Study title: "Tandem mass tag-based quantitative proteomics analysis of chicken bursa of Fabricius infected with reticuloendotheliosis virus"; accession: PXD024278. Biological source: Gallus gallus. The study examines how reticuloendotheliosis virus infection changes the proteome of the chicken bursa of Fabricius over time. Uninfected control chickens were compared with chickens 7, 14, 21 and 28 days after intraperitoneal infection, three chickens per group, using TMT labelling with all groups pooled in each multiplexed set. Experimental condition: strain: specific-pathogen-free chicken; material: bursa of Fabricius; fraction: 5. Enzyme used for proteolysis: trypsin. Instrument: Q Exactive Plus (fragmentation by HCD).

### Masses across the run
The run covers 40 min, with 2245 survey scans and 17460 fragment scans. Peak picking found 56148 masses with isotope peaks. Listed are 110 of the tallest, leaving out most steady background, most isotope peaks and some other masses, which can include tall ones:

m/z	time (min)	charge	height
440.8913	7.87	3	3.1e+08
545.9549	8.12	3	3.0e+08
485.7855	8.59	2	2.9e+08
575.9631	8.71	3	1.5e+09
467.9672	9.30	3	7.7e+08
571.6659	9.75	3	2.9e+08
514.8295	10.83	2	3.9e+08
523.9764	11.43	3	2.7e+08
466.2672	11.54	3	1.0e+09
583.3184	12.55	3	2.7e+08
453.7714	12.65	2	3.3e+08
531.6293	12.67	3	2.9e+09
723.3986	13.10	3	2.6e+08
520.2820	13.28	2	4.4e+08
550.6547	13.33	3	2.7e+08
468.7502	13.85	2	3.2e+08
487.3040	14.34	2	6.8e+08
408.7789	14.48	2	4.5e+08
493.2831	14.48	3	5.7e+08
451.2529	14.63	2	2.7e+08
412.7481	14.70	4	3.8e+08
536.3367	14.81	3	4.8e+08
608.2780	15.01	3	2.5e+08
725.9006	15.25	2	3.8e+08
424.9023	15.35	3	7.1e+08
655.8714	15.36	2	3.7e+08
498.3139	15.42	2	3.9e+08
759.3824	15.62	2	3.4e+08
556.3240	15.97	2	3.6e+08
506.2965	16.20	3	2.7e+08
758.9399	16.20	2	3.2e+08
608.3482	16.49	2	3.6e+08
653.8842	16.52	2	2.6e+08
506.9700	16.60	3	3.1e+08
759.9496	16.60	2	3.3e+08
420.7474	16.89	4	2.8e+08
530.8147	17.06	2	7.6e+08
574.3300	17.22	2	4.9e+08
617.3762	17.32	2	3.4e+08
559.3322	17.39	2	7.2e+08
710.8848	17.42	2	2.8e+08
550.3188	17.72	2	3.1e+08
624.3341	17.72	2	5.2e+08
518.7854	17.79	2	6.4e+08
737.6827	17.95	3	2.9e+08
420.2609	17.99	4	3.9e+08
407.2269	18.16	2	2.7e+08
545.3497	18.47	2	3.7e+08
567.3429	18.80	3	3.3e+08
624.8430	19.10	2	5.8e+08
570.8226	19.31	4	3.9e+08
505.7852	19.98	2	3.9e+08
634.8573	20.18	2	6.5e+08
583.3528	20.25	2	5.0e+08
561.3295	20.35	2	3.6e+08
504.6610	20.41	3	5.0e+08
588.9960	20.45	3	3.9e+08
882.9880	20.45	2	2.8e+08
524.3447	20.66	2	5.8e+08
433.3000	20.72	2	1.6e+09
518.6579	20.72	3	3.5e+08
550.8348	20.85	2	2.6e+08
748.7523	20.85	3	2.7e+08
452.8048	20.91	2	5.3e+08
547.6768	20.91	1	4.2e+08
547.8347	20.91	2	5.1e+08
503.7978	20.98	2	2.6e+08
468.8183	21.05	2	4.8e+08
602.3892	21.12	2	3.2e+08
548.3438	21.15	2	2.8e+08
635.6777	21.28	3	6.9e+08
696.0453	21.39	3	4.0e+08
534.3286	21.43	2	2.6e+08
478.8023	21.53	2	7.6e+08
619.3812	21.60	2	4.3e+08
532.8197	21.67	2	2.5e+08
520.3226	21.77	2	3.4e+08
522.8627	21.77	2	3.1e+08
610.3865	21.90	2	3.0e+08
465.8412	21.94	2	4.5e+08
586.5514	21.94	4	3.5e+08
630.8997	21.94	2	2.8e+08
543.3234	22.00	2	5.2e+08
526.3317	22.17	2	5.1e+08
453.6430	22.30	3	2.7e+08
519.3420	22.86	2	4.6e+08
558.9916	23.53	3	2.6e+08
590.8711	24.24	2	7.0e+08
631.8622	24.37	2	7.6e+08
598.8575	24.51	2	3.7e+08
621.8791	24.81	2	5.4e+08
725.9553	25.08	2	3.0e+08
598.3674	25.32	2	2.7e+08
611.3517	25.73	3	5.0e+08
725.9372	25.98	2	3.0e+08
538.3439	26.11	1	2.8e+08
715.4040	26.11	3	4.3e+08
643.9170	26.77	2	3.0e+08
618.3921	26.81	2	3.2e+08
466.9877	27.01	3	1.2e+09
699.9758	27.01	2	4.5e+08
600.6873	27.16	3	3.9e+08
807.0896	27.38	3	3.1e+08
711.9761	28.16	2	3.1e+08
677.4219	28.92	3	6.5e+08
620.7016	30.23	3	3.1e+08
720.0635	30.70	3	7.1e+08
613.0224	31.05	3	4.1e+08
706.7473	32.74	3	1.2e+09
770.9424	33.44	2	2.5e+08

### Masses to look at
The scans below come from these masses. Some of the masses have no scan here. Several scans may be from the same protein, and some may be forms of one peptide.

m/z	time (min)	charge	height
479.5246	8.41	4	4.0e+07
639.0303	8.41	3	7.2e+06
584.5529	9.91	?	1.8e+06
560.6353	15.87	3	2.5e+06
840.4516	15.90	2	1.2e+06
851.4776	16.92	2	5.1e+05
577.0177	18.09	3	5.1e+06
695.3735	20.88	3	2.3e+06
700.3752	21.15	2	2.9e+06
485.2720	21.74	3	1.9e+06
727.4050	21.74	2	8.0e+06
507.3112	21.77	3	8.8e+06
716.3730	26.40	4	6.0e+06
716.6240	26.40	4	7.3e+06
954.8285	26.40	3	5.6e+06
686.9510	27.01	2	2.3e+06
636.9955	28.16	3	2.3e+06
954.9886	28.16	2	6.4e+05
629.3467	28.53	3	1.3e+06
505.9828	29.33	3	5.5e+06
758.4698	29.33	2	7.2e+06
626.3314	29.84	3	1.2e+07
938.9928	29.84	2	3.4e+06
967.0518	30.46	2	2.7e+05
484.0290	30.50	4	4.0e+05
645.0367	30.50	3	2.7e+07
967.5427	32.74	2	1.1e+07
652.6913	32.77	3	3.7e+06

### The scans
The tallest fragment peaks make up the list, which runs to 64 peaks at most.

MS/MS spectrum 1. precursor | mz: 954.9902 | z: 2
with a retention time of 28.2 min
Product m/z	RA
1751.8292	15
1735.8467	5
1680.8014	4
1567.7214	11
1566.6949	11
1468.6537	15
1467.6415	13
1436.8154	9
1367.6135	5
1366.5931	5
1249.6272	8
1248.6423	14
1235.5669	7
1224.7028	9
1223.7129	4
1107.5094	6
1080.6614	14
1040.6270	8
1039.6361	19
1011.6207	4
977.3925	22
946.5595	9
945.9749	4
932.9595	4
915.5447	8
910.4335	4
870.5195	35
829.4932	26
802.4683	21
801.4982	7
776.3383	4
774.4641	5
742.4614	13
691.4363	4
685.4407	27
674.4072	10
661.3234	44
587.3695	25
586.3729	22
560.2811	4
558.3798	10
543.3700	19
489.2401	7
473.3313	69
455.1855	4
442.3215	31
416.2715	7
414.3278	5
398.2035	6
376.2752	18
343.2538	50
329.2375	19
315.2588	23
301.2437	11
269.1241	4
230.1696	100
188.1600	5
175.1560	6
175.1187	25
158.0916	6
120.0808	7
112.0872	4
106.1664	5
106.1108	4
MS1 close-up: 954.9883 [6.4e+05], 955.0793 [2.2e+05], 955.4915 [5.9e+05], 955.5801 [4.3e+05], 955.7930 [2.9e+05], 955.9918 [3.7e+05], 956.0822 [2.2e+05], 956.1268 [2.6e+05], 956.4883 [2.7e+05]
Peptide call: [TMT6plex]-LVTMQIW[Dioxidation]DTAGQER
Estimated confidence: very likely
Interpreted peaks: 112.0872 is imm(R-NH3); 158.0916 is y1-NH3; 175.1187 is y1; 230.1696 is cleaved tag; 315.2588 is a1; 343.2538 is b1; 414.3278 is a2; 442.3215 is b2; 489.2401 is y4; 543.3700 is b3; 560.2811 is y5; 661.3234 is y6; 674.4072 is b4; 776.3383 is y7; 802.4683 is b5; 915.5447 is b6; 945.9749 is p-H2O++; 977.3925 is y8-NH3; 1107.5094 is y9; 1235.5669 is y10; 1248.6423 is b8; 1366.5931 is y11; 1467.6415 is y12; 1468.6537 is y12 isotope; 1566.6949 is y13

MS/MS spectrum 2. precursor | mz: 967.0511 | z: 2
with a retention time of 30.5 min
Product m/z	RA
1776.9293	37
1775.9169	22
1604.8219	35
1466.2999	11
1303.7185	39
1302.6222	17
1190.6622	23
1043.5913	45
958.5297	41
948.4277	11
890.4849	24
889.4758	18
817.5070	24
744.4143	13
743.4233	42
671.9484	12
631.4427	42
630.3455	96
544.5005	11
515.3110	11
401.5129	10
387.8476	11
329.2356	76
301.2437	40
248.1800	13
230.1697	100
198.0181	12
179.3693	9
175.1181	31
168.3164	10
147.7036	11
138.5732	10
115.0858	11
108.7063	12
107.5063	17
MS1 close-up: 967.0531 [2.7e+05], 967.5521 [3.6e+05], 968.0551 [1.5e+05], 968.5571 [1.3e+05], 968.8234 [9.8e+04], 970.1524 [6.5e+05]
Peptide call: [TMT6plex]-VWDLFPEADK[TMT6plex]VR
Estimated confidence: near certain
Interpreted peaks: 175.1181 is y1; 230.1697 is cleaved tag; 301.2437 is a1; 329.2356 is b1; 515.3110 is b2; 630.3455 is b3; 631.4427 is y3; 743.4233 is b4; 817.5070 is y5; 890.4849 is b5; 958.5297 is p-NH3++; 1043.5913 is y7; 1190.6622 is y8; 1302.6222 is b9; 1604.8219 is y11

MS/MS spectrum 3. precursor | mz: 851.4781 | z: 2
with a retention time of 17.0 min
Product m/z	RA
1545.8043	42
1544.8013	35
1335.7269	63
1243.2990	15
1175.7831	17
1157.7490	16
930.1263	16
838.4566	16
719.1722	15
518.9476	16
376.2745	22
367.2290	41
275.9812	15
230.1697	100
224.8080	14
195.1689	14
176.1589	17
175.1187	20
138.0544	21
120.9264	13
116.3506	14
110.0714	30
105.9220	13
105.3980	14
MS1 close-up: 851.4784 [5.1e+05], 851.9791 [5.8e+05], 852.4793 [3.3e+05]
Peptide call: unknown

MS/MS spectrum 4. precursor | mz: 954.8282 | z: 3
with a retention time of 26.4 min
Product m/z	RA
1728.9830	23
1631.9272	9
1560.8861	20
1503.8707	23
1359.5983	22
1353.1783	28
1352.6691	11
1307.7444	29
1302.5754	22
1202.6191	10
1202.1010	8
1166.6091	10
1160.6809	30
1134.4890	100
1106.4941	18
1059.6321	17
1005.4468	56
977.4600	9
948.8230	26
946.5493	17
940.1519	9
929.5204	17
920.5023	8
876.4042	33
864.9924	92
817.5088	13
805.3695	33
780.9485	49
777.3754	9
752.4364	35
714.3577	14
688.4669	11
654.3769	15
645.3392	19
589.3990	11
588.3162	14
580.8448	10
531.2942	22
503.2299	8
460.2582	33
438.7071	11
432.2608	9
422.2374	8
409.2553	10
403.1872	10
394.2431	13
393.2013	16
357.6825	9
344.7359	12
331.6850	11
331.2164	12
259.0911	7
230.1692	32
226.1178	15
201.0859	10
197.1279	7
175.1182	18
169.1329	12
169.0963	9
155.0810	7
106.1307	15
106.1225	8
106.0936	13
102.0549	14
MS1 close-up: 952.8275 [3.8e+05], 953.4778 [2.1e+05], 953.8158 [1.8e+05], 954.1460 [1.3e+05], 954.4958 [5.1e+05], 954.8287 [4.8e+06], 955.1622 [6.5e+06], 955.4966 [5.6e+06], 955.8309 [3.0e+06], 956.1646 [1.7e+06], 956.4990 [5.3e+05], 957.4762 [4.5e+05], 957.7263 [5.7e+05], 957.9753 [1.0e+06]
Peptide call: [TMT6plex]-TEAGGC[Carbamidomethyl]AEEPAGPVFTLEEVGK[TMT6plex]R
Estimated confidence: near certain
Interpreted peaks: 102.0549 is imm(E); 155.0810 is GP internal; 169.0963 is PA internal; 169.1329 is PV-CO internal; 175.1182 is y1; 197.1279 is PV internal; 201.0859 is EA internal; 226.1178 is PAG internal; 230.1692 is cleaved tag; 259.0911 is EE internal; 331.2164 is b1; 344.7359 is y4++; 409.2553 is y5++; 422.2374 is PAGPV internal; 432.2608 is a2; 460.2582 is b2; 531.2942 is b3; 580.8448 is y8++; 588.3162 is b4; 589.3990 is y3; 645.3392 is b5; 654.3769 is y9++; 688.4669 is y4; 752.4364 is y11++; 777.3754 is a6; 780.9485 is y12++; 805.3695 is b6; 817.5088 is y5; 864.9924 is y14++; 876.4042 is b7; 920.5023 is y15-H2O++; 929.5204 is y15++; 946.5493 is y6; 948.8230 is p-H2O+++; 1005.4468 is b8; 1059.6321 is y7; 1106.4941 is a9; 1134.4890 is b9; 1160.6809 is y8; 1202.1010 is y21++; 1302.5754 is b11; 1307.7444 is y9; 1359.5983 is b12; 1503.8707 is y11; 1560.8861 is y12; 1631.9272 is y13; 1728.9830 is y14

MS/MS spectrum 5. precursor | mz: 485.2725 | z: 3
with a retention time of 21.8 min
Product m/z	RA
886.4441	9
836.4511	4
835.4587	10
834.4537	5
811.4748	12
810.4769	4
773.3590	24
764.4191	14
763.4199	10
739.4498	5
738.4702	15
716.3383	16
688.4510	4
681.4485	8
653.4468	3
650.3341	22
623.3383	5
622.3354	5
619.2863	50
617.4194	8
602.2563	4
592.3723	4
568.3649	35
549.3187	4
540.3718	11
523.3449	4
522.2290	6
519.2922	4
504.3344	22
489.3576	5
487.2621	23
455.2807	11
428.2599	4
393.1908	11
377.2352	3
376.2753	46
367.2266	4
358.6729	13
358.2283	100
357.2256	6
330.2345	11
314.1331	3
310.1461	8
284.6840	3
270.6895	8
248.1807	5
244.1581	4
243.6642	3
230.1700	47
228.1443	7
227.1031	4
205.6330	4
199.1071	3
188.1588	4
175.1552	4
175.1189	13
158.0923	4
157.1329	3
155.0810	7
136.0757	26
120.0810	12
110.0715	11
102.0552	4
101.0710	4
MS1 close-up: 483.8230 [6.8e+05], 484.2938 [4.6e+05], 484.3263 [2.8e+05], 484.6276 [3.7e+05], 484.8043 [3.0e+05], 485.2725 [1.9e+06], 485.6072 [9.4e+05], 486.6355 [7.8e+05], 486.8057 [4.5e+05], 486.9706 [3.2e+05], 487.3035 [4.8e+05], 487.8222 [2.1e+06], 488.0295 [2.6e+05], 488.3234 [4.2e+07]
Peptide call: [TMT6plex]-QPLLGPPESMR
Estimated confidence: near certain
Interpreted peaks: 101.0710 is imm(Q); 102.0552 is imm(E); 155.0810 is GP internal; 158.0923 is y1-NH3; 175.1189 is y1; 199.1071 is PE-CO internal; 227.1031 is PE internal; 230.1700 is cleaved tag; 310.1461 is y5++; 314.1331 is PES internal; 330.2345 is a1; 358.2283 is b1; 358.6729 is y6++; 393.1908 is y3; 455.2807 is b2; 522.2290 is y4; 540.3718 is a3; 568.3649 is b3; 602.2563 is y5-NH3; 619.2863 is y5; 681.4485 is b4; 716.3383 is y6; 738.4702 is b5; 773.3590 is y7; 886.4441 is y8

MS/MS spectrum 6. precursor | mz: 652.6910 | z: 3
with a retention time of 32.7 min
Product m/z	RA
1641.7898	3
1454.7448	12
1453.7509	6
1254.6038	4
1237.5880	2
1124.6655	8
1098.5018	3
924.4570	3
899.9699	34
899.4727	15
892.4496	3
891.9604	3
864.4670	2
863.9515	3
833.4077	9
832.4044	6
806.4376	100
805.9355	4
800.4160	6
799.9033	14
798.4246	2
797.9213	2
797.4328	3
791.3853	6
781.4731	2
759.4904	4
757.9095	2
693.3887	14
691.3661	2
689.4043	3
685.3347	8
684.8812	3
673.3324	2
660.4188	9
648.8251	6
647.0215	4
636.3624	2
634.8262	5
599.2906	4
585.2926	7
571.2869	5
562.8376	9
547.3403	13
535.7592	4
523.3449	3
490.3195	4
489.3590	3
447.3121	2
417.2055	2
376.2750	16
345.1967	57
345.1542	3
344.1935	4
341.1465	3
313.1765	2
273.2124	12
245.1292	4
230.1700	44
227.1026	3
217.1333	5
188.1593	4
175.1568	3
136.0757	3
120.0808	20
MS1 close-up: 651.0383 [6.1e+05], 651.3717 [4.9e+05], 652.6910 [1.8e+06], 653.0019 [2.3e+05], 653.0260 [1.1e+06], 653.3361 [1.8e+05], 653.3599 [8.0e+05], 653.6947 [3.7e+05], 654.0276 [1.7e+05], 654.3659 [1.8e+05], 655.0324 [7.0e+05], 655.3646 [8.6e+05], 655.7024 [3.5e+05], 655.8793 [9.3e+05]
Peptide call: no reliable match

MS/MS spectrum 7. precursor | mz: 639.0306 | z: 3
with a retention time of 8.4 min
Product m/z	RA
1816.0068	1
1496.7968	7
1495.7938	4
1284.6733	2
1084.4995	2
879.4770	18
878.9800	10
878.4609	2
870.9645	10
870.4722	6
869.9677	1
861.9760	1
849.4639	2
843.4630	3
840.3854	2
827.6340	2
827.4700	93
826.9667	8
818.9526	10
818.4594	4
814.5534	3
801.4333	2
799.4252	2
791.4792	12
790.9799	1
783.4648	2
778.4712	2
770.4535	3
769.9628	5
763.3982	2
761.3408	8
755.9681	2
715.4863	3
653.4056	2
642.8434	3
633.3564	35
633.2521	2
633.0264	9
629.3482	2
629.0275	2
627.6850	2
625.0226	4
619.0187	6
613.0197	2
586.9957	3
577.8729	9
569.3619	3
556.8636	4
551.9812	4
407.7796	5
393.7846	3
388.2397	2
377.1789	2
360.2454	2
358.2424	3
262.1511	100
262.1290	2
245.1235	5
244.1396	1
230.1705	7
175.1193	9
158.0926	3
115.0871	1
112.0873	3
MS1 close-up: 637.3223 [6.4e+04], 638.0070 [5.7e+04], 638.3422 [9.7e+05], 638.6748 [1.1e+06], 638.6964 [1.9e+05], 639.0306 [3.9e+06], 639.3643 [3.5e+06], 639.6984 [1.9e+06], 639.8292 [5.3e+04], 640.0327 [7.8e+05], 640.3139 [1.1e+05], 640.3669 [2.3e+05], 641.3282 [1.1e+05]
Peptide call: [TMT6plex]-QK[TMT6plex]VPSRPASEDSR
Estimated confidence: near certain
Interpreted peaks: 112.0873 is imm(R-NH3); 158.0926 is y1-NH3; 175.1193 is y1; 230.1705 is cleaved tag; 244.1396 is y2-H2O; 245.1235 is y2-NH3; 262.1511 is y2; 358.2424 is b2++; 377.1789 is y3; 407.7796 is b3++; 569.3619 is b6-NH3++; 577.8729 is b6++; 633.0264 is p-H2O+++; 633.3564 is p-NH3+++; 653.4056 is b8-NH3++; 715.4863 is b2; 761.3408 is y7; 769.9628 is b10++; 814.5534 is b3; 818.4594 is b11-H2O++; 818.9526 is b11-NH3++; 827.4700 is b11++; 861.9760 is b12-H2O++; 1084.4995 is y10-NH3

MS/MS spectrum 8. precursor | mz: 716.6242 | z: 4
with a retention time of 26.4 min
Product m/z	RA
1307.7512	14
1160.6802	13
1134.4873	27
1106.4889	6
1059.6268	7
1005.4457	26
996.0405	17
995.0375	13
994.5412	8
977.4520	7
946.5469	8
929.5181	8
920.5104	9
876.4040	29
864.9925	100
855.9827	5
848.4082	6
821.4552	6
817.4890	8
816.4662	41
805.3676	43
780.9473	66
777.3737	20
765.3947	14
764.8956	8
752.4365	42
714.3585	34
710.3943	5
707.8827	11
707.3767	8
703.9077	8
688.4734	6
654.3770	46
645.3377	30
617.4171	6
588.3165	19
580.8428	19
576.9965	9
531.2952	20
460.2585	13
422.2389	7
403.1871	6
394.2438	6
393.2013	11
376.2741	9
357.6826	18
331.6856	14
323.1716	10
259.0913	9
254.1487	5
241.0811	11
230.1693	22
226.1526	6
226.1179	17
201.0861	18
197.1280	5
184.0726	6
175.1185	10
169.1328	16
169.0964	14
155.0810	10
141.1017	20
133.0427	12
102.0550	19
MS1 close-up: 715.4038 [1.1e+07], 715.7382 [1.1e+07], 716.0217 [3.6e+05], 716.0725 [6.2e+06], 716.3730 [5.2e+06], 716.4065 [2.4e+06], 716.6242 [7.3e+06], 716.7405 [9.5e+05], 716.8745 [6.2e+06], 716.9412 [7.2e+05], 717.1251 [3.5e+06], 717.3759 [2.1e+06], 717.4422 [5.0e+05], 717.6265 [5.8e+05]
Peptide call: [TMT6plex]-TEAGGC[Carbamidomethyl]AEEPAGPVFTLEEVGK[TMT6plex]R with an M+1 precursor
Estimated confidence: near certain
Interpreted peaks: 102.0550 is imm(E); 133.0427 is imm(C(cam)); 141.1017 is PA-CO internal; 155.0810 is GP internal; 169.0964 is PA internal; 169.1328 is PV-CO internal; 175.1185 is y1; 197.1280 is PV internal; 201.0861 is EA internal; 226.1179 is PAG internal; 230.1693 is cleaved tag; 241.0811 is EE-H2O internal; 254.1487 is GPV internal; 259.0913 is EE internal; 323.1716 is PAGP internal; 422.2389 is PAGPV internal; 460.2585 is b2; 531.2952 is b3; 576.9965 is y14+++; 580.8428 is y8++; 588.3165 is b4; 645.3377 is b5; 654.3770 is y9++; 703.9077 is y10++; 752.4365 is y11++; 777.3737 is a6; 780.9473 is y12++; 805.3676 is b6; 816.4662 is y13++; 848.4082 is a7; 855.9827 is y14-H2O++; 864.9925 is y14++; 876.4040 is b7; 920.5104 is y15-H2O++; 929.5181 is y15++; 946.5469 is y6; 977.4520 is a8; 1005.4457 is b8; 1059.6268 is y7; 1106.4889 is a9; 1134.4873 is b9; 1160.6802 is y8; 1307.7512 is y9

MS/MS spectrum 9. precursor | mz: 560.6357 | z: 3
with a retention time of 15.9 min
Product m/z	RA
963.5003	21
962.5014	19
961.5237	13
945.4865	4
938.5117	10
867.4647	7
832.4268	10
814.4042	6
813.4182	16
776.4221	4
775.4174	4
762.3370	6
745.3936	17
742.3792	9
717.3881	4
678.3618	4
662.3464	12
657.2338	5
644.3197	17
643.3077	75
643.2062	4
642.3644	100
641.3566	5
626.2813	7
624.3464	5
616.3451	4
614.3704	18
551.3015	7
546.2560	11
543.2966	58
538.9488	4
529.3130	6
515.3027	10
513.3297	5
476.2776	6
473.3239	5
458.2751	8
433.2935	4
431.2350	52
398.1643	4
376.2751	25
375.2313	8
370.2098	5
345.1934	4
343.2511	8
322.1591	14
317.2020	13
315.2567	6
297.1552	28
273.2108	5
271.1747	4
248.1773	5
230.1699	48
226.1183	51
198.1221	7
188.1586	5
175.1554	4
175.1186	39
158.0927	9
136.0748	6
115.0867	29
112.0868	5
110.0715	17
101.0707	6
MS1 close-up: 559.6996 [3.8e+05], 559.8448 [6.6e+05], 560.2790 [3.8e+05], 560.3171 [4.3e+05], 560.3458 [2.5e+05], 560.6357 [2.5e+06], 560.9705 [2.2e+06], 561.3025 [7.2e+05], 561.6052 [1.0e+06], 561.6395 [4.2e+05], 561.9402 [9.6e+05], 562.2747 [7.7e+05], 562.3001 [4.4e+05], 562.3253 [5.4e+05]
Peptide call: [TMT6plex]-SPEVPQAVPDGQAR
Estimated confidence: near certain
Interpreted peaks: 101.0707 is imm(Q); 112.0868 is imm(R-NH3); 158.0927 is y1-NH3; 175.1186 is y1; 198.1221 is PQ-CO internal; 226.1183 is PQ internal; 230.1699 is cleaved tag; 297.1552 is PQA internal; 317.2020 is b1; 322.1591 is y6++; 398.1643 is PDGQ internal; 431.2350 is y4; 515.3027 is a3; 543.2966 is b3; 546.2560 is y5; 614.3704 is a4; 624.3464 is b4-H2O; 626.2813 is y6-NH3; 642.3644 is b4; 643.3077 is y6; 742.3792 is y7; 813.4182 is y8; 867.4647 is b6; 938.5117 is b7

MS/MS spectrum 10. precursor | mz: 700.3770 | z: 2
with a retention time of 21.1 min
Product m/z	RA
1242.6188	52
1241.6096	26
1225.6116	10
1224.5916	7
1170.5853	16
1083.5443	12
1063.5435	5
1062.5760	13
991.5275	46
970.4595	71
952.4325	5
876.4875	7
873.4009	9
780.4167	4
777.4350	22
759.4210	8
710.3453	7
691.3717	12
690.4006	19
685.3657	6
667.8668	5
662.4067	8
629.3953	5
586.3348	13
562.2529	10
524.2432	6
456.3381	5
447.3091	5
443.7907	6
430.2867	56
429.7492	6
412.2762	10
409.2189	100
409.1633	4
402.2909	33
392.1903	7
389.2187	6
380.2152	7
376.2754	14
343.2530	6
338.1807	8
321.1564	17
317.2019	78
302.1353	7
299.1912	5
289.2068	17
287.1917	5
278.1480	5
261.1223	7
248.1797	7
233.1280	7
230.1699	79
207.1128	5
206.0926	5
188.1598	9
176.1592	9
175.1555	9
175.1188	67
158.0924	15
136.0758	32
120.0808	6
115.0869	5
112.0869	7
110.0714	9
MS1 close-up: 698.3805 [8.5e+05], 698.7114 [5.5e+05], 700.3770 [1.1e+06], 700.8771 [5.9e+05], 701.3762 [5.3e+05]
Peptide call: [TMT6plex]-SLPYSVDAYR
Estimated confidence: near certain
Interpreted peaks: 112.0869 is imm(R-NH3); 136.0758 is imm(Y); 158.0924 is y1-NH3; 175.1188 is y1; 230.1699 is cleaved tag; 233.1280 is PY-CO internal; 261.1223 is PY internal; 289.2068 is a1; 302.1353 is SVD internal; 317.2019 is b1; 321.1564 is y2-NH3; 338.1807 is y2; 392.1903 is y3-NH3; 402.2909 is a2; 409.2189 is y3; 412.2762 is b2-H2O; 430.2867 is b2; 524.2432 is y4; 562.2529 is PYSVD internal; 662.4067 is a4; 690.4006 is b4; 691.3717 is p-H2O++; 710.3453 is y6; 759.4210 is b5-H2O; 777.4350 is b5; 873.4009 is y7; 970.4595 is y8; 991.5275 is b7; 1062.5760 is b8; 1083.5443 is y9

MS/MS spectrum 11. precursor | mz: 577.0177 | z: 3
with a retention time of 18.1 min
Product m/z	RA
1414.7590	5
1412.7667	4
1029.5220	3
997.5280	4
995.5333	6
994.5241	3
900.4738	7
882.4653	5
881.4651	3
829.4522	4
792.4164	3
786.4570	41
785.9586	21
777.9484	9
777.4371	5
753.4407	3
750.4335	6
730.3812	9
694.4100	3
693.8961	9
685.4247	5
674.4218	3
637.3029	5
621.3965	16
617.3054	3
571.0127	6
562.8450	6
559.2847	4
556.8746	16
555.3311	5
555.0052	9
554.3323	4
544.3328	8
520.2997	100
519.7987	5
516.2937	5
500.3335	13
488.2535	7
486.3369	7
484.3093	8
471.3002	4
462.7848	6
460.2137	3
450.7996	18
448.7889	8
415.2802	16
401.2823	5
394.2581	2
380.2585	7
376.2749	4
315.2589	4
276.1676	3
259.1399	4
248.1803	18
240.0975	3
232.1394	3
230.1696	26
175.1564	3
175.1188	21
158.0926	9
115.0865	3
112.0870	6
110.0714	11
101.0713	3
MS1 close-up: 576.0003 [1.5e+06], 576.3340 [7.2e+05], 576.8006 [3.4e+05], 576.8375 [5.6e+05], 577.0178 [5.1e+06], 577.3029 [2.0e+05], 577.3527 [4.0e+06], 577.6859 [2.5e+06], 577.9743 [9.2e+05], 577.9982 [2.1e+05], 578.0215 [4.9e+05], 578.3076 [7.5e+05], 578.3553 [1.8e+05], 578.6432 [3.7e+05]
Peptide call: [TMT6plex]-LK[TMT6plex]EAVLEQQGR
Estimated confidence: near certain
Interpreted peaks: 101.0713 is imm(Q); 112.0870 is imm(R-NH3); 158.0926 is y1-NH3; 175.1188 is y1; 230.1696 is cleaved tag; 232.1394 is y2; 315.2589 is a1; 415.2802 is b3++; 450.7996 is b4++; 488.2535 is y4; 500.3335 is b5++; 556.8746 is b6++; 571.0127 is p-H2O+++; 617.3054 is y5; 621.3965 is b7++; 685.4247 is b8++; 693.8961 is y10++; 730.3812 is y6; 829.4522 is y7; 1029.5220 is y9

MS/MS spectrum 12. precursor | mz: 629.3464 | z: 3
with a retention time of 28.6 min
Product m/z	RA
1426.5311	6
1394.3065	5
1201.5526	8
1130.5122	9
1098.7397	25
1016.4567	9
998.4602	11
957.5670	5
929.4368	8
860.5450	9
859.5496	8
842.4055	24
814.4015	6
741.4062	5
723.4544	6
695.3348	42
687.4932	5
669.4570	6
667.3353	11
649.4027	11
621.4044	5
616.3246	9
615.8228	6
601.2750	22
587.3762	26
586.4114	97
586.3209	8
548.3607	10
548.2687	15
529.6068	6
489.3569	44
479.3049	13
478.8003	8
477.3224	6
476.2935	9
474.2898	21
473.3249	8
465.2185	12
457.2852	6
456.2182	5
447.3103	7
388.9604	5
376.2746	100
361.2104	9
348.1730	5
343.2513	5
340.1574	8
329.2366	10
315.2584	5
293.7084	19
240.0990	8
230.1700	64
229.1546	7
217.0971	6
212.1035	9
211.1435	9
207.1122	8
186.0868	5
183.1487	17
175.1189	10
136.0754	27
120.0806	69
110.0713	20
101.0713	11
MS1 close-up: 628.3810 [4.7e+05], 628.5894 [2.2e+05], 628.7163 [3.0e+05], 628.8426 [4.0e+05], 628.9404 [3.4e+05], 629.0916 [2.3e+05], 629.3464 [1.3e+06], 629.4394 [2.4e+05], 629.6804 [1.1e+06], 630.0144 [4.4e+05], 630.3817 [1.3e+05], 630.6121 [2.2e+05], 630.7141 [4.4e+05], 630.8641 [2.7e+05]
Peptide call: [TMT6plex]-AC[Carbamidomethyl]SFFSSNAVPLK[TMT6plex]
Estimated confidence: near certain
Interpreted peaks: 120.0806 is imm(F); 183.1487 is PL-CO internal; 186.0868 is NA internal; 211.1435 is PL internal; 230.1700 is cleaved tag; 293.7084 is y3++; 376.2746 is y1; 479.3049 is y7++; 489.3569 is y2; 548.2687 is b3; 586.4114 is y3; 695.3348 is b4; 842.4055 is b5; 929.4368 is b6; 998.4602 is b7-H2O; 1016.4567 is b7; 1130.5122 is b8; 1201.5526 is b9

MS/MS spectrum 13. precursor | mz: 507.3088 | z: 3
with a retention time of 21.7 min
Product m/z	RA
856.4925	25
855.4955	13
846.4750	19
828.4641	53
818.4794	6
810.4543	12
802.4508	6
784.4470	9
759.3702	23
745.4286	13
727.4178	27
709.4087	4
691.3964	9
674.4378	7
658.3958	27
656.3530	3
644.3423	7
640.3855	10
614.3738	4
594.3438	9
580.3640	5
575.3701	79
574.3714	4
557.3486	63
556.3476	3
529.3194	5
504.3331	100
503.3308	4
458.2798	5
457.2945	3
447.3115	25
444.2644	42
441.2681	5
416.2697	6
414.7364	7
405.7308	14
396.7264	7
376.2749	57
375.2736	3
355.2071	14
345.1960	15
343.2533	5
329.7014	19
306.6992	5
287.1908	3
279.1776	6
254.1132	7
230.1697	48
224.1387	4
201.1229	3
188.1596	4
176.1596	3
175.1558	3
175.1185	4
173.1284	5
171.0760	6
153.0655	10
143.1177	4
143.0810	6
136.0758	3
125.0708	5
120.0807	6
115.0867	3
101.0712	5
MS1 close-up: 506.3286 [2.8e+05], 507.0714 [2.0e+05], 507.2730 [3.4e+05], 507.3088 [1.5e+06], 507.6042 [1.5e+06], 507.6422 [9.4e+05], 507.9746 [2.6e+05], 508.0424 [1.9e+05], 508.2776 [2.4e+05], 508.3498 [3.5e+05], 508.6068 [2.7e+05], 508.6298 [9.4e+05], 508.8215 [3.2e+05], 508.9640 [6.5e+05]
Peptide call: [TMT6plex]-DVLTSTVAGAK[TMT6plex]
Estimated confidence: near certain
Interpreted peaks: 173.1284 is TV-CO internal; 201.1229 is TV internal; 230.1697 is cleaved tag; 345.1960 is b1; 376.2749 is y1; 416.2697 is a2; 444.2644 is b2; 447.3115 is y2; 504.3331 is y3; 557.3486 is b3; 575.3701 is y4; 640.3855 is b4-H2O; 658.3958 is b4; 674.4378 is y5; 727.4178 is b5-H2O; 745.4286 is b5; 818.4794 is a6; 828.4641 is b6-H2O; 846.4750 is b6

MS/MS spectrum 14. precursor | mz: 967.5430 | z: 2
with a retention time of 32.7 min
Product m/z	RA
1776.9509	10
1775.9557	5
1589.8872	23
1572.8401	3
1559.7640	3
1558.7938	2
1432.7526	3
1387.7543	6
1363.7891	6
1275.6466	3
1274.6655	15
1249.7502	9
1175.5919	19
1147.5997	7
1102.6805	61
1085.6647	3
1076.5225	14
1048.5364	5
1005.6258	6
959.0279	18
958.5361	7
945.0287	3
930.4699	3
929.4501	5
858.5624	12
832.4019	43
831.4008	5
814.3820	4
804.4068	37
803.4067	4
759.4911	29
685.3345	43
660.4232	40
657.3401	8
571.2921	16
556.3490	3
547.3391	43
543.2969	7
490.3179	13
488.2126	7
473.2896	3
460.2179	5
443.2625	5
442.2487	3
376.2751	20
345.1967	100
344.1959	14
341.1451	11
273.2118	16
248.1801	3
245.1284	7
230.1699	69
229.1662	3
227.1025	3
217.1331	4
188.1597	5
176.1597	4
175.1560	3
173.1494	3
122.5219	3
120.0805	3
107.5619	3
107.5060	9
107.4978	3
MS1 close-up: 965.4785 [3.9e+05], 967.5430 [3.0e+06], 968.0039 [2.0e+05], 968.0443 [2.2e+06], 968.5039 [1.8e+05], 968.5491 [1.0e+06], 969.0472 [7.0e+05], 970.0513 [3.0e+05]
Peptide call: [TMT6plex]-DPENFPFVVLGNK[TMT6plex]
Estimated confidence: near certain
Interpreted peaks: 120.0805 is imm(F); 217.1331 is FP-CO internal; 227.1025 is PE internal; 230.1699 is cleaved tag; 245.1284 is FP internal; 341.1451 is PEN internal; 344.1959 is PFV internal; 345.1967 is b1; 376.2751 is y1; 442.2487 is b2; 443.2625 is PFVV internal; 473.2896 is y2-NH3; 488.2126 is PENF internal; 490.3179 is y2; 543.2969 is a3; 547.3391 is y3; 556.3490 is PFVVL internal; 571.2921 is b3; 657.3401 is a4; 660.4232 is y4; 685.3345 is b4; 759.4911 is y5; 804.4068 is a5; 832.4019 is b5; 858.5624 is y6; 929.4501 is b6; 958.5361 is p-H2O++; 959.0279 is p-NH3++; 1005.6258 is y7; 1076.5225 is b7; 1102.6805 is y8; 1147.5997 is a8; 1175.5919 is b8; 1249.7502 is y9; 1274.6655 is b9; 1363.7891 is y10; 1387.7543 is b10; 1589.8872 is y12

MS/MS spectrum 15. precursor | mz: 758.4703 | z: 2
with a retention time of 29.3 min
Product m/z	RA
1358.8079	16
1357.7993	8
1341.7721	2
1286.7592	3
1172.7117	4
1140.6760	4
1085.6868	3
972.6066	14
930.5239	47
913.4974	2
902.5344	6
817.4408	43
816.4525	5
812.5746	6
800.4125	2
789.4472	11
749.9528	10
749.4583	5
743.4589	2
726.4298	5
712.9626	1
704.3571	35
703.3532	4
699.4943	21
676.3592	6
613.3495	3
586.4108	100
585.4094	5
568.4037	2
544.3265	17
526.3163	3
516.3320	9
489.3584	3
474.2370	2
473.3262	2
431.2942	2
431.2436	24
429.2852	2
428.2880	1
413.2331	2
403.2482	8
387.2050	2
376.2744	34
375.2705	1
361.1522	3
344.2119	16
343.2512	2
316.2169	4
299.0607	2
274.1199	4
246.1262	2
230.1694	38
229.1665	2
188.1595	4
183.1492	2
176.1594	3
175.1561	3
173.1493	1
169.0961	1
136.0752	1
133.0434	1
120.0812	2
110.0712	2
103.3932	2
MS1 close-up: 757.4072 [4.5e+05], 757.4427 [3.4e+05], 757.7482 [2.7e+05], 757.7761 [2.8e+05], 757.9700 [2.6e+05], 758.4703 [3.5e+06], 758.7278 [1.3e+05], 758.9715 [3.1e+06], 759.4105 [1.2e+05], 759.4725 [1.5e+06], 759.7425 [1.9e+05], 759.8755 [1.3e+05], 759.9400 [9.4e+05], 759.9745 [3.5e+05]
Peptide call: [TMT6plex]-NSIC[Carbamidomethyl]IIPLK[TMT6plex]
Estimated confidence: near certain
Interpreted peaks: 133.0434 is imm(C(cam)); 230.1694 is cleaved tag; 246.1262 is IC[Carbamidomethyl]-CO internal; 274.1199 is IC[Carbamidomethyl] internal; 316.2169 is a1; 344.2119 is b1; 361.1522 is SIC[Carbamidomethyl] internal; 376.2744 is y1; 387.2050 is IC[Carbamidomethyl]I internal; 403.2482 is a2; 413.2331 is b2-H2O; 431.2436 is b2; 474.2370 is SIC[Carbamidomethyl]I internal; 489.3584 is y2; 516.3320 is a3; 526.3163 is b3-H2O; 544.3265 is b3; 568.4037 is y3-H2O; 586.4108 is y3; 676.3592 is a4; 699.4943 is y4; 704.3571 is b4; 749.4583 is p-H2O++; 749.9528 is p-NH3++; 789.4472 is a5; 800.4125 is b5-NH3; 812.5746 is y5; 817.4408 is b5; 902.5344 is a6; 913.4974 is b6-NH3; 930.5239 is b6; 972.6066 is y6; 1085.6868 is y7

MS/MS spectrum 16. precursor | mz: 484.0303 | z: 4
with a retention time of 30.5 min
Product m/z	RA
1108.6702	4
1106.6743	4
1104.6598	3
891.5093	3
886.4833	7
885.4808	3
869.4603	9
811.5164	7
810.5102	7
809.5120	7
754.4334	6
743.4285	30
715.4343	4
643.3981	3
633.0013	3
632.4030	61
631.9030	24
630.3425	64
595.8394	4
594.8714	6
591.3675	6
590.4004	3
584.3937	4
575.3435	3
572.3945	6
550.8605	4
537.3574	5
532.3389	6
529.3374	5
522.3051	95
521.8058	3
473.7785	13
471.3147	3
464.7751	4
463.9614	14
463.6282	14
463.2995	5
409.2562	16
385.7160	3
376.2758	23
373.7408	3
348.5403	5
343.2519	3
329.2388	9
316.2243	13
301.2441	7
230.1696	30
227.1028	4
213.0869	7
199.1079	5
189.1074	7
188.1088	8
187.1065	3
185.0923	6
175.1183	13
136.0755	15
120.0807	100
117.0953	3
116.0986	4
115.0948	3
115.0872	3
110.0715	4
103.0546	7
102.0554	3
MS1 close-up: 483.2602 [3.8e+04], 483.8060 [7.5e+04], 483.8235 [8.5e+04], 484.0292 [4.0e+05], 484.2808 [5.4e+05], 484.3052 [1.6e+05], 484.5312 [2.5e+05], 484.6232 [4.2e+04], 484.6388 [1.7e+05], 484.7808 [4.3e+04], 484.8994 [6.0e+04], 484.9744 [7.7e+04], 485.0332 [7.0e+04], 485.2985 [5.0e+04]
Same neutral mass as scan 2, at another charge and at about the same time. The peaks in common include that scan's b1, b3, b4 and y1.
Peptide call: [TMT6plex]-VWDLFPEADK[TMT6plex]VR
Estimated confidence: near certain
Interpreted peaks: 102.0554 is imm(E); 120.0807 is imm(F); 175.1183 is y1; 199.1079 is PE-CO internal; 227.1028 is PE internal; 230.1696 is cleaved tag; 301.2441 is a1; 316.2243 is y3++; 329.2388 is b1; 348.5403 is y7+++; 373.7408 is y4++; 409.2562 is y5++; 464.7751 is y6-H2O++; 473.7785 is y6++; 522.3051 is y7++; 595.8394 is y8++; 630.3425 is b3; 643.3981 is ADK[TMT6plex]V internal; 715.4343 is a4; 743.4285 is b4

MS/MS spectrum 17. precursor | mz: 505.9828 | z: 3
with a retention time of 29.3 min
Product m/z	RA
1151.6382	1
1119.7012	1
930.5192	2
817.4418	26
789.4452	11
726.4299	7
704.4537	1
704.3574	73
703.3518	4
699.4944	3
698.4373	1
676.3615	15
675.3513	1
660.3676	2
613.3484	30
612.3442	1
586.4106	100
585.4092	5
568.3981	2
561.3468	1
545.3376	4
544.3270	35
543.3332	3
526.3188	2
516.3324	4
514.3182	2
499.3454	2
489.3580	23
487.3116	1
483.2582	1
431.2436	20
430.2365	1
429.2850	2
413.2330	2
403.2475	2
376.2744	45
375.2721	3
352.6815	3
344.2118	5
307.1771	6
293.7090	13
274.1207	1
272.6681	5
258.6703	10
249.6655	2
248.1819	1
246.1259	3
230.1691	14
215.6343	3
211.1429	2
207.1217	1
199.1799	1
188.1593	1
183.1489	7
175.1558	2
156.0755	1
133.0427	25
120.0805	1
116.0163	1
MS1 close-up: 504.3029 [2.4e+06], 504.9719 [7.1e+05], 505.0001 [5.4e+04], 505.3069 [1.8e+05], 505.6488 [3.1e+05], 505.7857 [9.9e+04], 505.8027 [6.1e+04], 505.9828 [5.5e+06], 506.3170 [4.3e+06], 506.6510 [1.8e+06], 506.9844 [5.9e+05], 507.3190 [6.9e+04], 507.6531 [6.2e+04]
Same neutral mass as scan 15, at another charge and at about the same time. Recurring here: scan 15's b3, b4, b5, b6, y1, y2, y3 and y4.
Peptide call: [TMT6plex]-NSIC[Carbamidomethyl]IIPLK[TMT6plex]
Estimated confidence: near certain
Interpreted peaks: 133.0427 is imm(C(cam)); 183.1489 is IP-CO internal; 211.1429 is IP internal; 230.1691 is cleaved tag; 246.1259 is IC[Carbamidomethyl]-CO internal; 274.1207 is IC[Carbamidomethyl] internal; 293.7090 is y3++; 344.2118 is b1; 376.2744 is y1; 403.2475 is a2; 413.2330 is b2-H2O; 431.2436 is b2; 489.3580 is y2; 516.3324 is a3; 526.3188 is b3-H2O; 544.3270 is b3; 568.3981 is y3-H2O; 586.4106 is y3; 676.3615 is a4; 699.4944 is y4; 704.3574 is b4; 789.4452 is a5; 817.4418 is b5; 930.5192 is b6

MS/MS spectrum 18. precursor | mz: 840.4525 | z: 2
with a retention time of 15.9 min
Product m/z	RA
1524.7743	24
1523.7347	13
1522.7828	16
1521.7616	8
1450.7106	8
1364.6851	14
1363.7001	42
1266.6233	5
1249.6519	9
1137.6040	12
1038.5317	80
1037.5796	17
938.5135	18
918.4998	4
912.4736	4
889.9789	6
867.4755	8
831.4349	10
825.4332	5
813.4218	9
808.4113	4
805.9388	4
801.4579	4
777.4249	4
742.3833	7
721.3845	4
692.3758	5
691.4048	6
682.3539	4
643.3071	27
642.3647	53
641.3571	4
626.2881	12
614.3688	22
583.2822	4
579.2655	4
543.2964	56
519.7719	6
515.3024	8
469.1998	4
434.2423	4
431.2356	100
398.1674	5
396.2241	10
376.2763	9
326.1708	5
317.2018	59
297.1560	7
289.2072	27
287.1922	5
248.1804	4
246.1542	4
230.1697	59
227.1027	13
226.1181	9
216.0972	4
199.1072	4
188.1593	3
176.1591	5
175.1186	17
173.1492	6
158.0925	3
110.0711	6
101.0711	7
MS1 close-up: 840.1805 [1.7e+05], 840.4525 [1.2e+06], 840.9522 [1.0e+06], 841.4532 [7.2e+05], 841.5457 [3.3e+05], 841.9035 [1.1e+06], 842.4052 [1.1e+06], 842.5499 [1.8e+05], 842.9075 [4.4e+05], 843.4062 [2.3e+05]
Same neutral mass as scan 9, in a different charge state and at about the same time. Recurring here: scan 9's b4, b6, b7, y1, y4, y6, y7 and y8.
Peptide call: [TMT6plex]-SPEVPQAVPDGQAR
Estimated confidence: near certain
Interpreted peaks: 101.0711 is imm(Q); 158.0925 is y1-NH3; 175.1186 is y1; 199.1072 is PE-CO internal; 226.1181 is PQ internal; 227.1027 is PE internal; 230.1697 is cleaved tag; 246.1542 is y2; 289.2072 is a1; 297.1560 is PQA internal; 317.2018 is b1; 326.1708 is PEV internal; 396.2241 is VPQA internal; 398.1674 is PDGQ internal; 431.2356 is y4; 469.1998 is PDGQA internal; 515.3024 is a3; 519.7719 is y10++; 543.2964 is b3; 614.3688 is a4; 626.2881 is y6-NH3; 642.3647 is b4; 643.3071 is y6; 682.3539 is y13++; 742.3833 is y7; 813.4218 is y8; 831.4349 is p-H2O++; 867.4755 is b6; 938.5135 is b7; 1037.5796 is b8; 1038.5317 is y10; 1137.6040 is y11; 1249.6519 is b10; 1363.7001 is y13

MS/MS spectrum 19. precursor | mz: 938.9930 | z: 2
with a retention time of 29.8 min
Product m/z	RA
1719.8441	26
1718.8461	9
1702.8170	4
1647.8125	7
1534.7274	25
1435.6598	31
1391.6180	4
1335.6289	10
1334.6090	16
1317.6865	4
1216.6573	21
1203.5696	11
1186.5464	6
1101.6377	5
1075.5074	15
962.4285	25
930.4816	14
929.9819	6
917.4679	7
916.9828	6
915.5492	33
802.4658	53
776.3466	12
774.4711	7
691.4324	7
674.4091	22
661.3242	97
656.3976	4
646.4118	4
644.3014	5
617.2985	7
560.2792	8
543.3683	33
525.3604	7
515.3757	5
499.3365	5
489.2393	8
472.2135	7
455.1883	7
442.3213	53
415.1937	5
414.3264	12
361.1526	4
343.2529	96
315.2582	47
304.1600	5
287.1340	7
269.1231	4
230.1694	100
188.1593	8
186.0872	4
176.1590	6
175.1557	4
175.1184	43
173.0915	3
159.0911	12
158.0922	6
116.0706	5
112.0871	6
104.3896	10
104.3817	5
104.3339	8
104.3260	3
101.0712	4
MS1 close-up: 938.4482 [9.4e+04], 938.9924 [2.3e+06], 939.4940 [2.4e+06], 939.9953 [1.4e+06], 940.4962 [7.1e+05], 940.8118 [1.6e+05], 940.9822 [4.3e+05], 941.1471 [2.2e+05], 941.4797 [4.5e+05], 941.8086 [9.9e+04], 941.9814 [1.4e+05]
Compared with scan 1, the neutral mass is about 31.99 Da lighter. The peaks in common include scan 1's b4, b5, b6, y1, y4, y5, y6 and y7. Shifted by that mass: scan 1's b8 to 1216.6573, y9 to 1075.5074, y10 to 1203.5696, y11 to 1334.6090, y12 to 1435.6598.
Peptide call: [TMT6plex]-LVTMQIWDTAGQER
Estimated confidence: near certain
Interpreted peaks: 101.0712 is imm(Q); 112.0871 is imm(R-NH3); 158.0922 is y1-NH3; 159.0911 is imm(W); 173.0915 is TA internal; 175.1184 is y1; 186.0872 is GQ internal; 230.1694 is cleaved tag; 287.1340 is y2-NH3; 304.1600 is y2; 315.2582 is a1; 343.2529 is b1; 361.1526 is TMQ internal; 414.3264 is a2; 415.1937 is y3-NH3; 442.3213 is b2; 472.2135 is y4-NH3; 489.2393 is y4; 515.3757 is a3; 525.3604 is b3-H2O; 543.3683 is b3; 560.2792 is y5; 644.3014 is y6-NH3; 646.4118 is a4; 656.3976 is b4-H2O; 661.3242 is y6; 674.4091 is b4; 774.4711 is a5; 776.3466 is y7; 802.4658 is b5; 915.5492 is b6; 929.9819 is p-H2O++; 930.4816 is p-NH3++; 962.4285 is y8; 1075.5074 is y9; 1101.6377 is b7; 1186.5464 is y10-NH3; 1203.5696 is y10; 1216.6573 is b8; 1334.6090 is y11; 1435.6598 is y12; 1534.7274 is y13

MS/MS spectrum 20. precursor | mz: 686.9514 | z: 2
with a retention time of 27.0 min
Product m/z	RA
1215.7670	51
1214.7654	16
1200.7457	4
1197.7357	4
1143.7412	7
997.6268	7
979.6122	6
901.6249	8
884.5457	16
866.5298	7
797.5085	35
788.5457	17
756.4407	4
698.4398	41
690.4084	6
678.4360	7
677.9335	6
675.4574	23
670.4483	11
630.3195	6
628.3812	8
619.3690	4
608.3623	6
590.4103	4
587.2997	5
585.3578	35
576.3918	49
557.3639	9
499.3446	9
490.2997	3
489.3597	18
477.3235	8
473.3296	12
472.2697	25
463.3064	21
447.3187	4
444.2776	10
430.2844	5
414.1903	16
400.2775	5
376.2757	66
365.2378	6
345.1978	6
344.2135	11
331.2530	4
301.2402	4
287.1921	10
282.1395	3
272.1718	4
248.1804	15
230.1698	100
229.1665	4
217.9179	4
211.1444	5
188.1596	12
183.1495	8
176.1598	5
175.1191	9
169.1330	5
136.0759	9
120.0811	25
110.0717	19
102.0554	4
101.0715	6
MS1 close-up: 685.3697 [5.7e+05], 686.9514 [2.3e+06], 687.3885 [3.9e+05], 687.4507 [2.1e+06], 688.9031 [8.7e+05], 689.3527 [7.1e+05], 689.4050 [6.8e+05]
Peptide call: [TMT6plex]-GGQLLVSLK[TMT6plex]
Estimated confidence: near certain
Interpreted peaks: 101.0715 is imm(Q); 230.1698 is cleaved tag; 287.1921 is b1; 344.2135 is b2; 376.2757 is y1; 444.2776 is a3; 472.2697 is b3; 489.3597 is y2; 557.3639 is a4; 576.3918 is y3; 585.3578 is b4; 670.4483 is a5; 675.4574 is y4; 678.4360 is p-NH3++; 698.4398 is b5; 788.5457 is y5; 797.5085 is b6; 866.5298 is b7-H2O; 884.5457 is b7; 901.6249 is y6; 979.6122 is b8-H2O; 997.6268 is b8

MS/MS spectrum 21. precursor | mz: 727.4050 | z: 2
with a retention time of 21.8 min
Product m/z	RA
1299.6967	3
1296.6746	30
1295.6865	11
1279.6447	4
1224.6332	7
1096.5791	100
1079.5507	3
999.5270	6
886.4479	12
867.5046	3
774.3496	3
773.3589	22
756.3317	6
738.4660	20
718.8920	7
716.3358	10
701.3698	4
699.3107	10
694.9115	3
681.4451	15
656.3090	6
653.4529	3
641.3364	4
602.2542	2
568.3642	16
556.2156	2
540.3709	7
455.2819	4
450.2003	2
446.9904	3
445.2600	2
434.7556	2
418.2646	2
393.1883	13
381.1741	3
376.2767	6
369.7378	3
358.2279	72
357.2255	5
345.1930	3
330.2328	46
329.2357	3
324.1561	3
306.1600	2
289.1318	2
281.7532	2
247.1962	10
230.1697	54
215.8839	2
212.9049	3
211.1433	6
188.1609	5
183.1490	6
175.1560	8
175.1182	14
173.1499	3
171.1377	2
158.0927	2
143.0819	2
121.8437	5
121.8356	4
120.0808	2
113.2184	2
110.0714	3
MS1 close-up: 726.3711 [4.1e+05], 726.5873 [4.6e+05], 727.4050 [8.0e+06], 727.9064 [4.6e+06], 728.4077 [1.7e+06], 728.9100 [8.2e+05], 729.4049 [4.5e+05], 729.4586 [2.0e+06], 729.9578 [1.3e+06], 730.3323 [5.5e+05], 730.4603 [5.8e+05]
Same neutral mass as scan 5, in a different charge state and at about the same time. Shared peaks include scan 5's b3, b4, b5, y1, y3, y6, y7 and y8.
Peptide call: [TMT6plex]-QPLLGPPESMR
Estimated confidence: near certain
Interpreted peaks: 158.0927 is y1-NH3; 175.1182 is y1; 183.1490 is PL-CO internal; 211.1433 is PL internal; 230.1697 is cleaved tag; 289.1318 is y2-NH3; 306.1600 is y2; 324.1561 is PPE internal; 330.2328 is a1; 358.2279 is b1; 381.1741 is GPPE internal; 393.1883 is y3; 455.2819 is b2; 540.3709 is a3; 568.3642 is b3; 602.2542 is y5-NH3; 653.4529 is a4; 681.4451 is b4; 699.3107 is y6-NH3; 716.3358 is y6; 718.8920 is p-NH3++; 738.4660 is b5; 756.3317 is y7-NH3; 773.3589 is y7; 886.4479 is y8; 999.5270 is y9; 1079.5507 is y10-NH3; 1096.5791 is y10

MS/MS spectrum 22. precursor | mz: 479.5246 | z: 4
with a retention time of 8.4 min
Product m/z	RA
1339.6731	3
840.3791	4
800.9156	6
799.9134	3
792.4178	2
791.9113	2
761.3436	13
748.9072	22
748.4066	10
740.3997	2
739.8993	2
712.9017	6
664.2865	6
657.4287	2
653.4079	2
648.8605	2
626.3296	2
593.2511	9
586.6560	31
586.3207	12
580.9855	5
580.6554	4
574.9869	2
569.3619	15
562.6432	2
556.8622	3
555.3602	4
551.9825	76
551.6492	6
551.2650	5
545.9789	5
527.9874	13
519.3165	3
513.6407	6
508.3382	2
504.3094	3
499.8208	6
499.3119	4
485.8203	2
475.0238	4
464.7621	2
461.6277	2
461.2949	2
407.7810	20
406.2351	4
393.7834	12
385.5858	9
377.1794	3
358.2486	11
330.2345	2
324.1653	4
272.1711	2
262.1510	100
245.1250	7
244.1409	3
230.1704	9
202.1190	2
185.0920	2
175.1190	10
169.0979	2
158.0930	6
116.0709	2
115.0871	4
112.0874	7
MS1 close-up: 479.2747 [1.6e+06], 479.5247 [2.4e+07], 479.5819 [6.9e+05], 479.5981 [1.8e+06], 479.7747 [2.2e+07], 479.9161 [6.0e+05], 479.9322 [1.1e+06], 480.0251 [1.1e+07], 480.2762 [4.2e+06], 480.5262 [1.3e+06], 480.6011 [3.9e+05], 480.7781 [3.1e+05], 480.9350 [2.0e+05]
Same neutral mass as scan 7, at another charge and at about the same time. Recurring here: scan 7's b2++, b3++, y1, y2, y3 and y7.
Peptide call: [TMT6plex]-QK[TMT6plex]VPSRPASEDSR
Estimated confidence: near certain
Interpreted peaks: 112.0874 is imm(R-NH3); 158.0930 is y1-NH3; 169.0979 is PA internal; 175.1190 is y1; 185.0920 is PS internal; 230.1704 is cleaved tag; 244.1409 is y2-H2O; 245.1250 is y2-NH3; 262.1510 is y2; 330.2345 is a1; 358.2486 is b2++; 377.1794 is y3; 385.5858 is b6+++; 407.7810 is b3++; 475.0238 is p-H2O++++; 499.8208 is b5++; 513.6407 is b10+++; 551.2650 is y10++; 551.9825 is b11+++; 569.3619 is b6-NH3++; 580.9855 is b12+++; 593.2511 is y5; 653.4079 is b8-NH3++; 664.2865 is y6; 761.3436 is y7

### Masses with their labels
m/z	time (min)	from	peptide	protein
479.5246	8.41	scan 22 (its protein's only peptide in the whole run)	[TMT6plex]-QK[TMT6plex]VPSRPASEDSR	PTPRC (rests on one peptide)
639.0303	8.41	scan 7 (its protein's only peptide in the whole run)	[TMT6plex]-QK[TMT6plex]VPSRPASEDSR	PTPRC (rests on one peptide)
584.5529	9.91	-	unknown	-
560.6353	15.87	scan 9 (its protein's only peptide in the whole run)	[TMT6plex]-SPEVPQAVPDGQAR	LOXL1 (rests on one peptide)
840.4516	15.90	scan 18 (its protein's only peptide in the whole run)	[TMT6plex]-SPEVPQAVPDGQAR	LOXL1 (rests on one peptide)
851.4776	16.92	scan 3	unknown	-
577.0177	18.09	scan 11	[TMT6plex]-LK[TMT6plex]EAVLEQQGR	RRP9
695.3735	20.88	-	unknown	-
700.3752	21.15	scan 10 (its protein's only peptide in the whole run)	[TMT6plex]-SLPYSVDAYR	ANLN (rests on one peptide)
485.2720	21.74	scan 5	[TMT6plex]-QPLLGPPESMR	Eukaryotic translation initiation factor 3 subunit C N-terminal domain-containing protein (A0A8V0X4N2)
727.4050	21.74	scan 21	[TMT6plex]-QPLLGPPESMR	Eukaryotic translation initiation factor 3 subunit C N-terminal domain-containing protein (A0A8V0X4N2)
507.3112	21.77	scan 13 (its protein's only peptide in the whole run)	[TMT6plex]-DVLTSTVAGAK[TMT6plex]	PLIN4 (rests on one peptide)
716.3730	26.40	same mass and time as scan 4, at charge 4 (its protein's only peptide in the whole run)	[TMT6plex]-TEAGGC[Carbamidomethyl]AEEPAGPVFTLEEVGK[TMT6plex]R	CYB5B (rests on one peptide)
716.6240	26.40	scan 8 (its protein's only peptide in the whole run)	[TMT6plex]-TEAGGC[Carbamidomethyl]AEEPAGPVFTLEEVGK[TMT6plex]R with an M+1 precursor	CYB5B (rests on one peptide)
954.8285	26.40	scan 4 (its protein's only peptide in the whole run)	[TMT6plex]-TEAGGC[Carbamidomethyl]AEEPAGPVFTLEEVGK[TMT6plex]R	CYB5B (rests on one peptide)
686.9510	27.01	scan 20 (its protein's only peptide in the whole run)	[TMT6plex]-GGQLLVSLK[TMT6plex]	UTP15 (rests on one peptide)
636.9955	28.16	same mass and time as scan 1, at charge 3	[TMT6plex]-LVTMQIW[Dioxidation]DTAGQER	RAB7A
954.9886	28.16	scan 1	[TMT6plex]-LVTMQIW[Dioxidation]DTAGQER	RAB7A
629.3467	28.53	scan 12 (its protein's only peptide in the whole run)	[TMT6plex]-AC[Carbamidomethyl]SFFSSNAVPLK[TMT6plex]	PIK3C2A (rests on one peptide)
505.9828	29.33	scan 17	[TMT6plex]-NSIC[Carbamidomethyl]IIPLK[TMT6plex]	RRP9
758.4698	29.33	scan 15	[TMT6plex]-NSIC[Carbamidomethyl]IIPLK[TMT6plex]	RRP9
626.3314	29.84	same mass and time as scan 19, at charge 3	[TMT6plex]-LVTMQIWDTAGQER	RAB7A
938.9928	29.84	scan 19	[TMT6plex]-LVTMQIWDTAGQER	RAB7A
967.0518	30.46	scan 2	[TMT6plex]-VWDLFPEADK[TMT6plex]VR	Eukaryotic translation initiation factor 3 subunit C N-terminal domain-containing protein (A0A8V0X4N2)
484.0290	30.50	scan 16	[TMT6plex]-VWDLFPEADK[TMT6plex]VR	Eukaryotic translation initiation factor 3 subunit C N-terminal domain-containing protein (A0A8V0X4N2)
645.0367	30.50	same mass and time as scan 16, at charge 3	[TMT6plex]-VWDLFPEADK[TMT6plex]VR	Eukaryotic translation initiation factor 3 subunit C N-terminal domain-containing protein (A0A8V0X4N2)
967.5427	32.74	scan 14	[TMT6plex]-DPENFPFVVLGNK[TMT6plex]	RAB7A
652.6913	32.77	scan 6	unknown	-

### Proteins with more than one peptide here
- Scans 1, 14 and 19: 2 peptides of RAB7A, member RAS oncogene family (RAB7A, E1C0F3). These scans cover residues 56-69 and 114-126 of its 207 residues.
- Scans 2, 5, 16 and 21: 2 peptides of Eukaryotic translation initiation factor 3 subunit C N-terminal domain-containing protein (A0A8V0X4N2). These scans cover residues 50-60 and 297-308 of its 343 residues.
- Scans 11, 15 and 17: 2 peptides of U3 small nucleolar RNA-interacting protein 2 (RRP9, A0A8V1AIT4). These scans cover residues 111-121 and 457-465 of its 479 residues.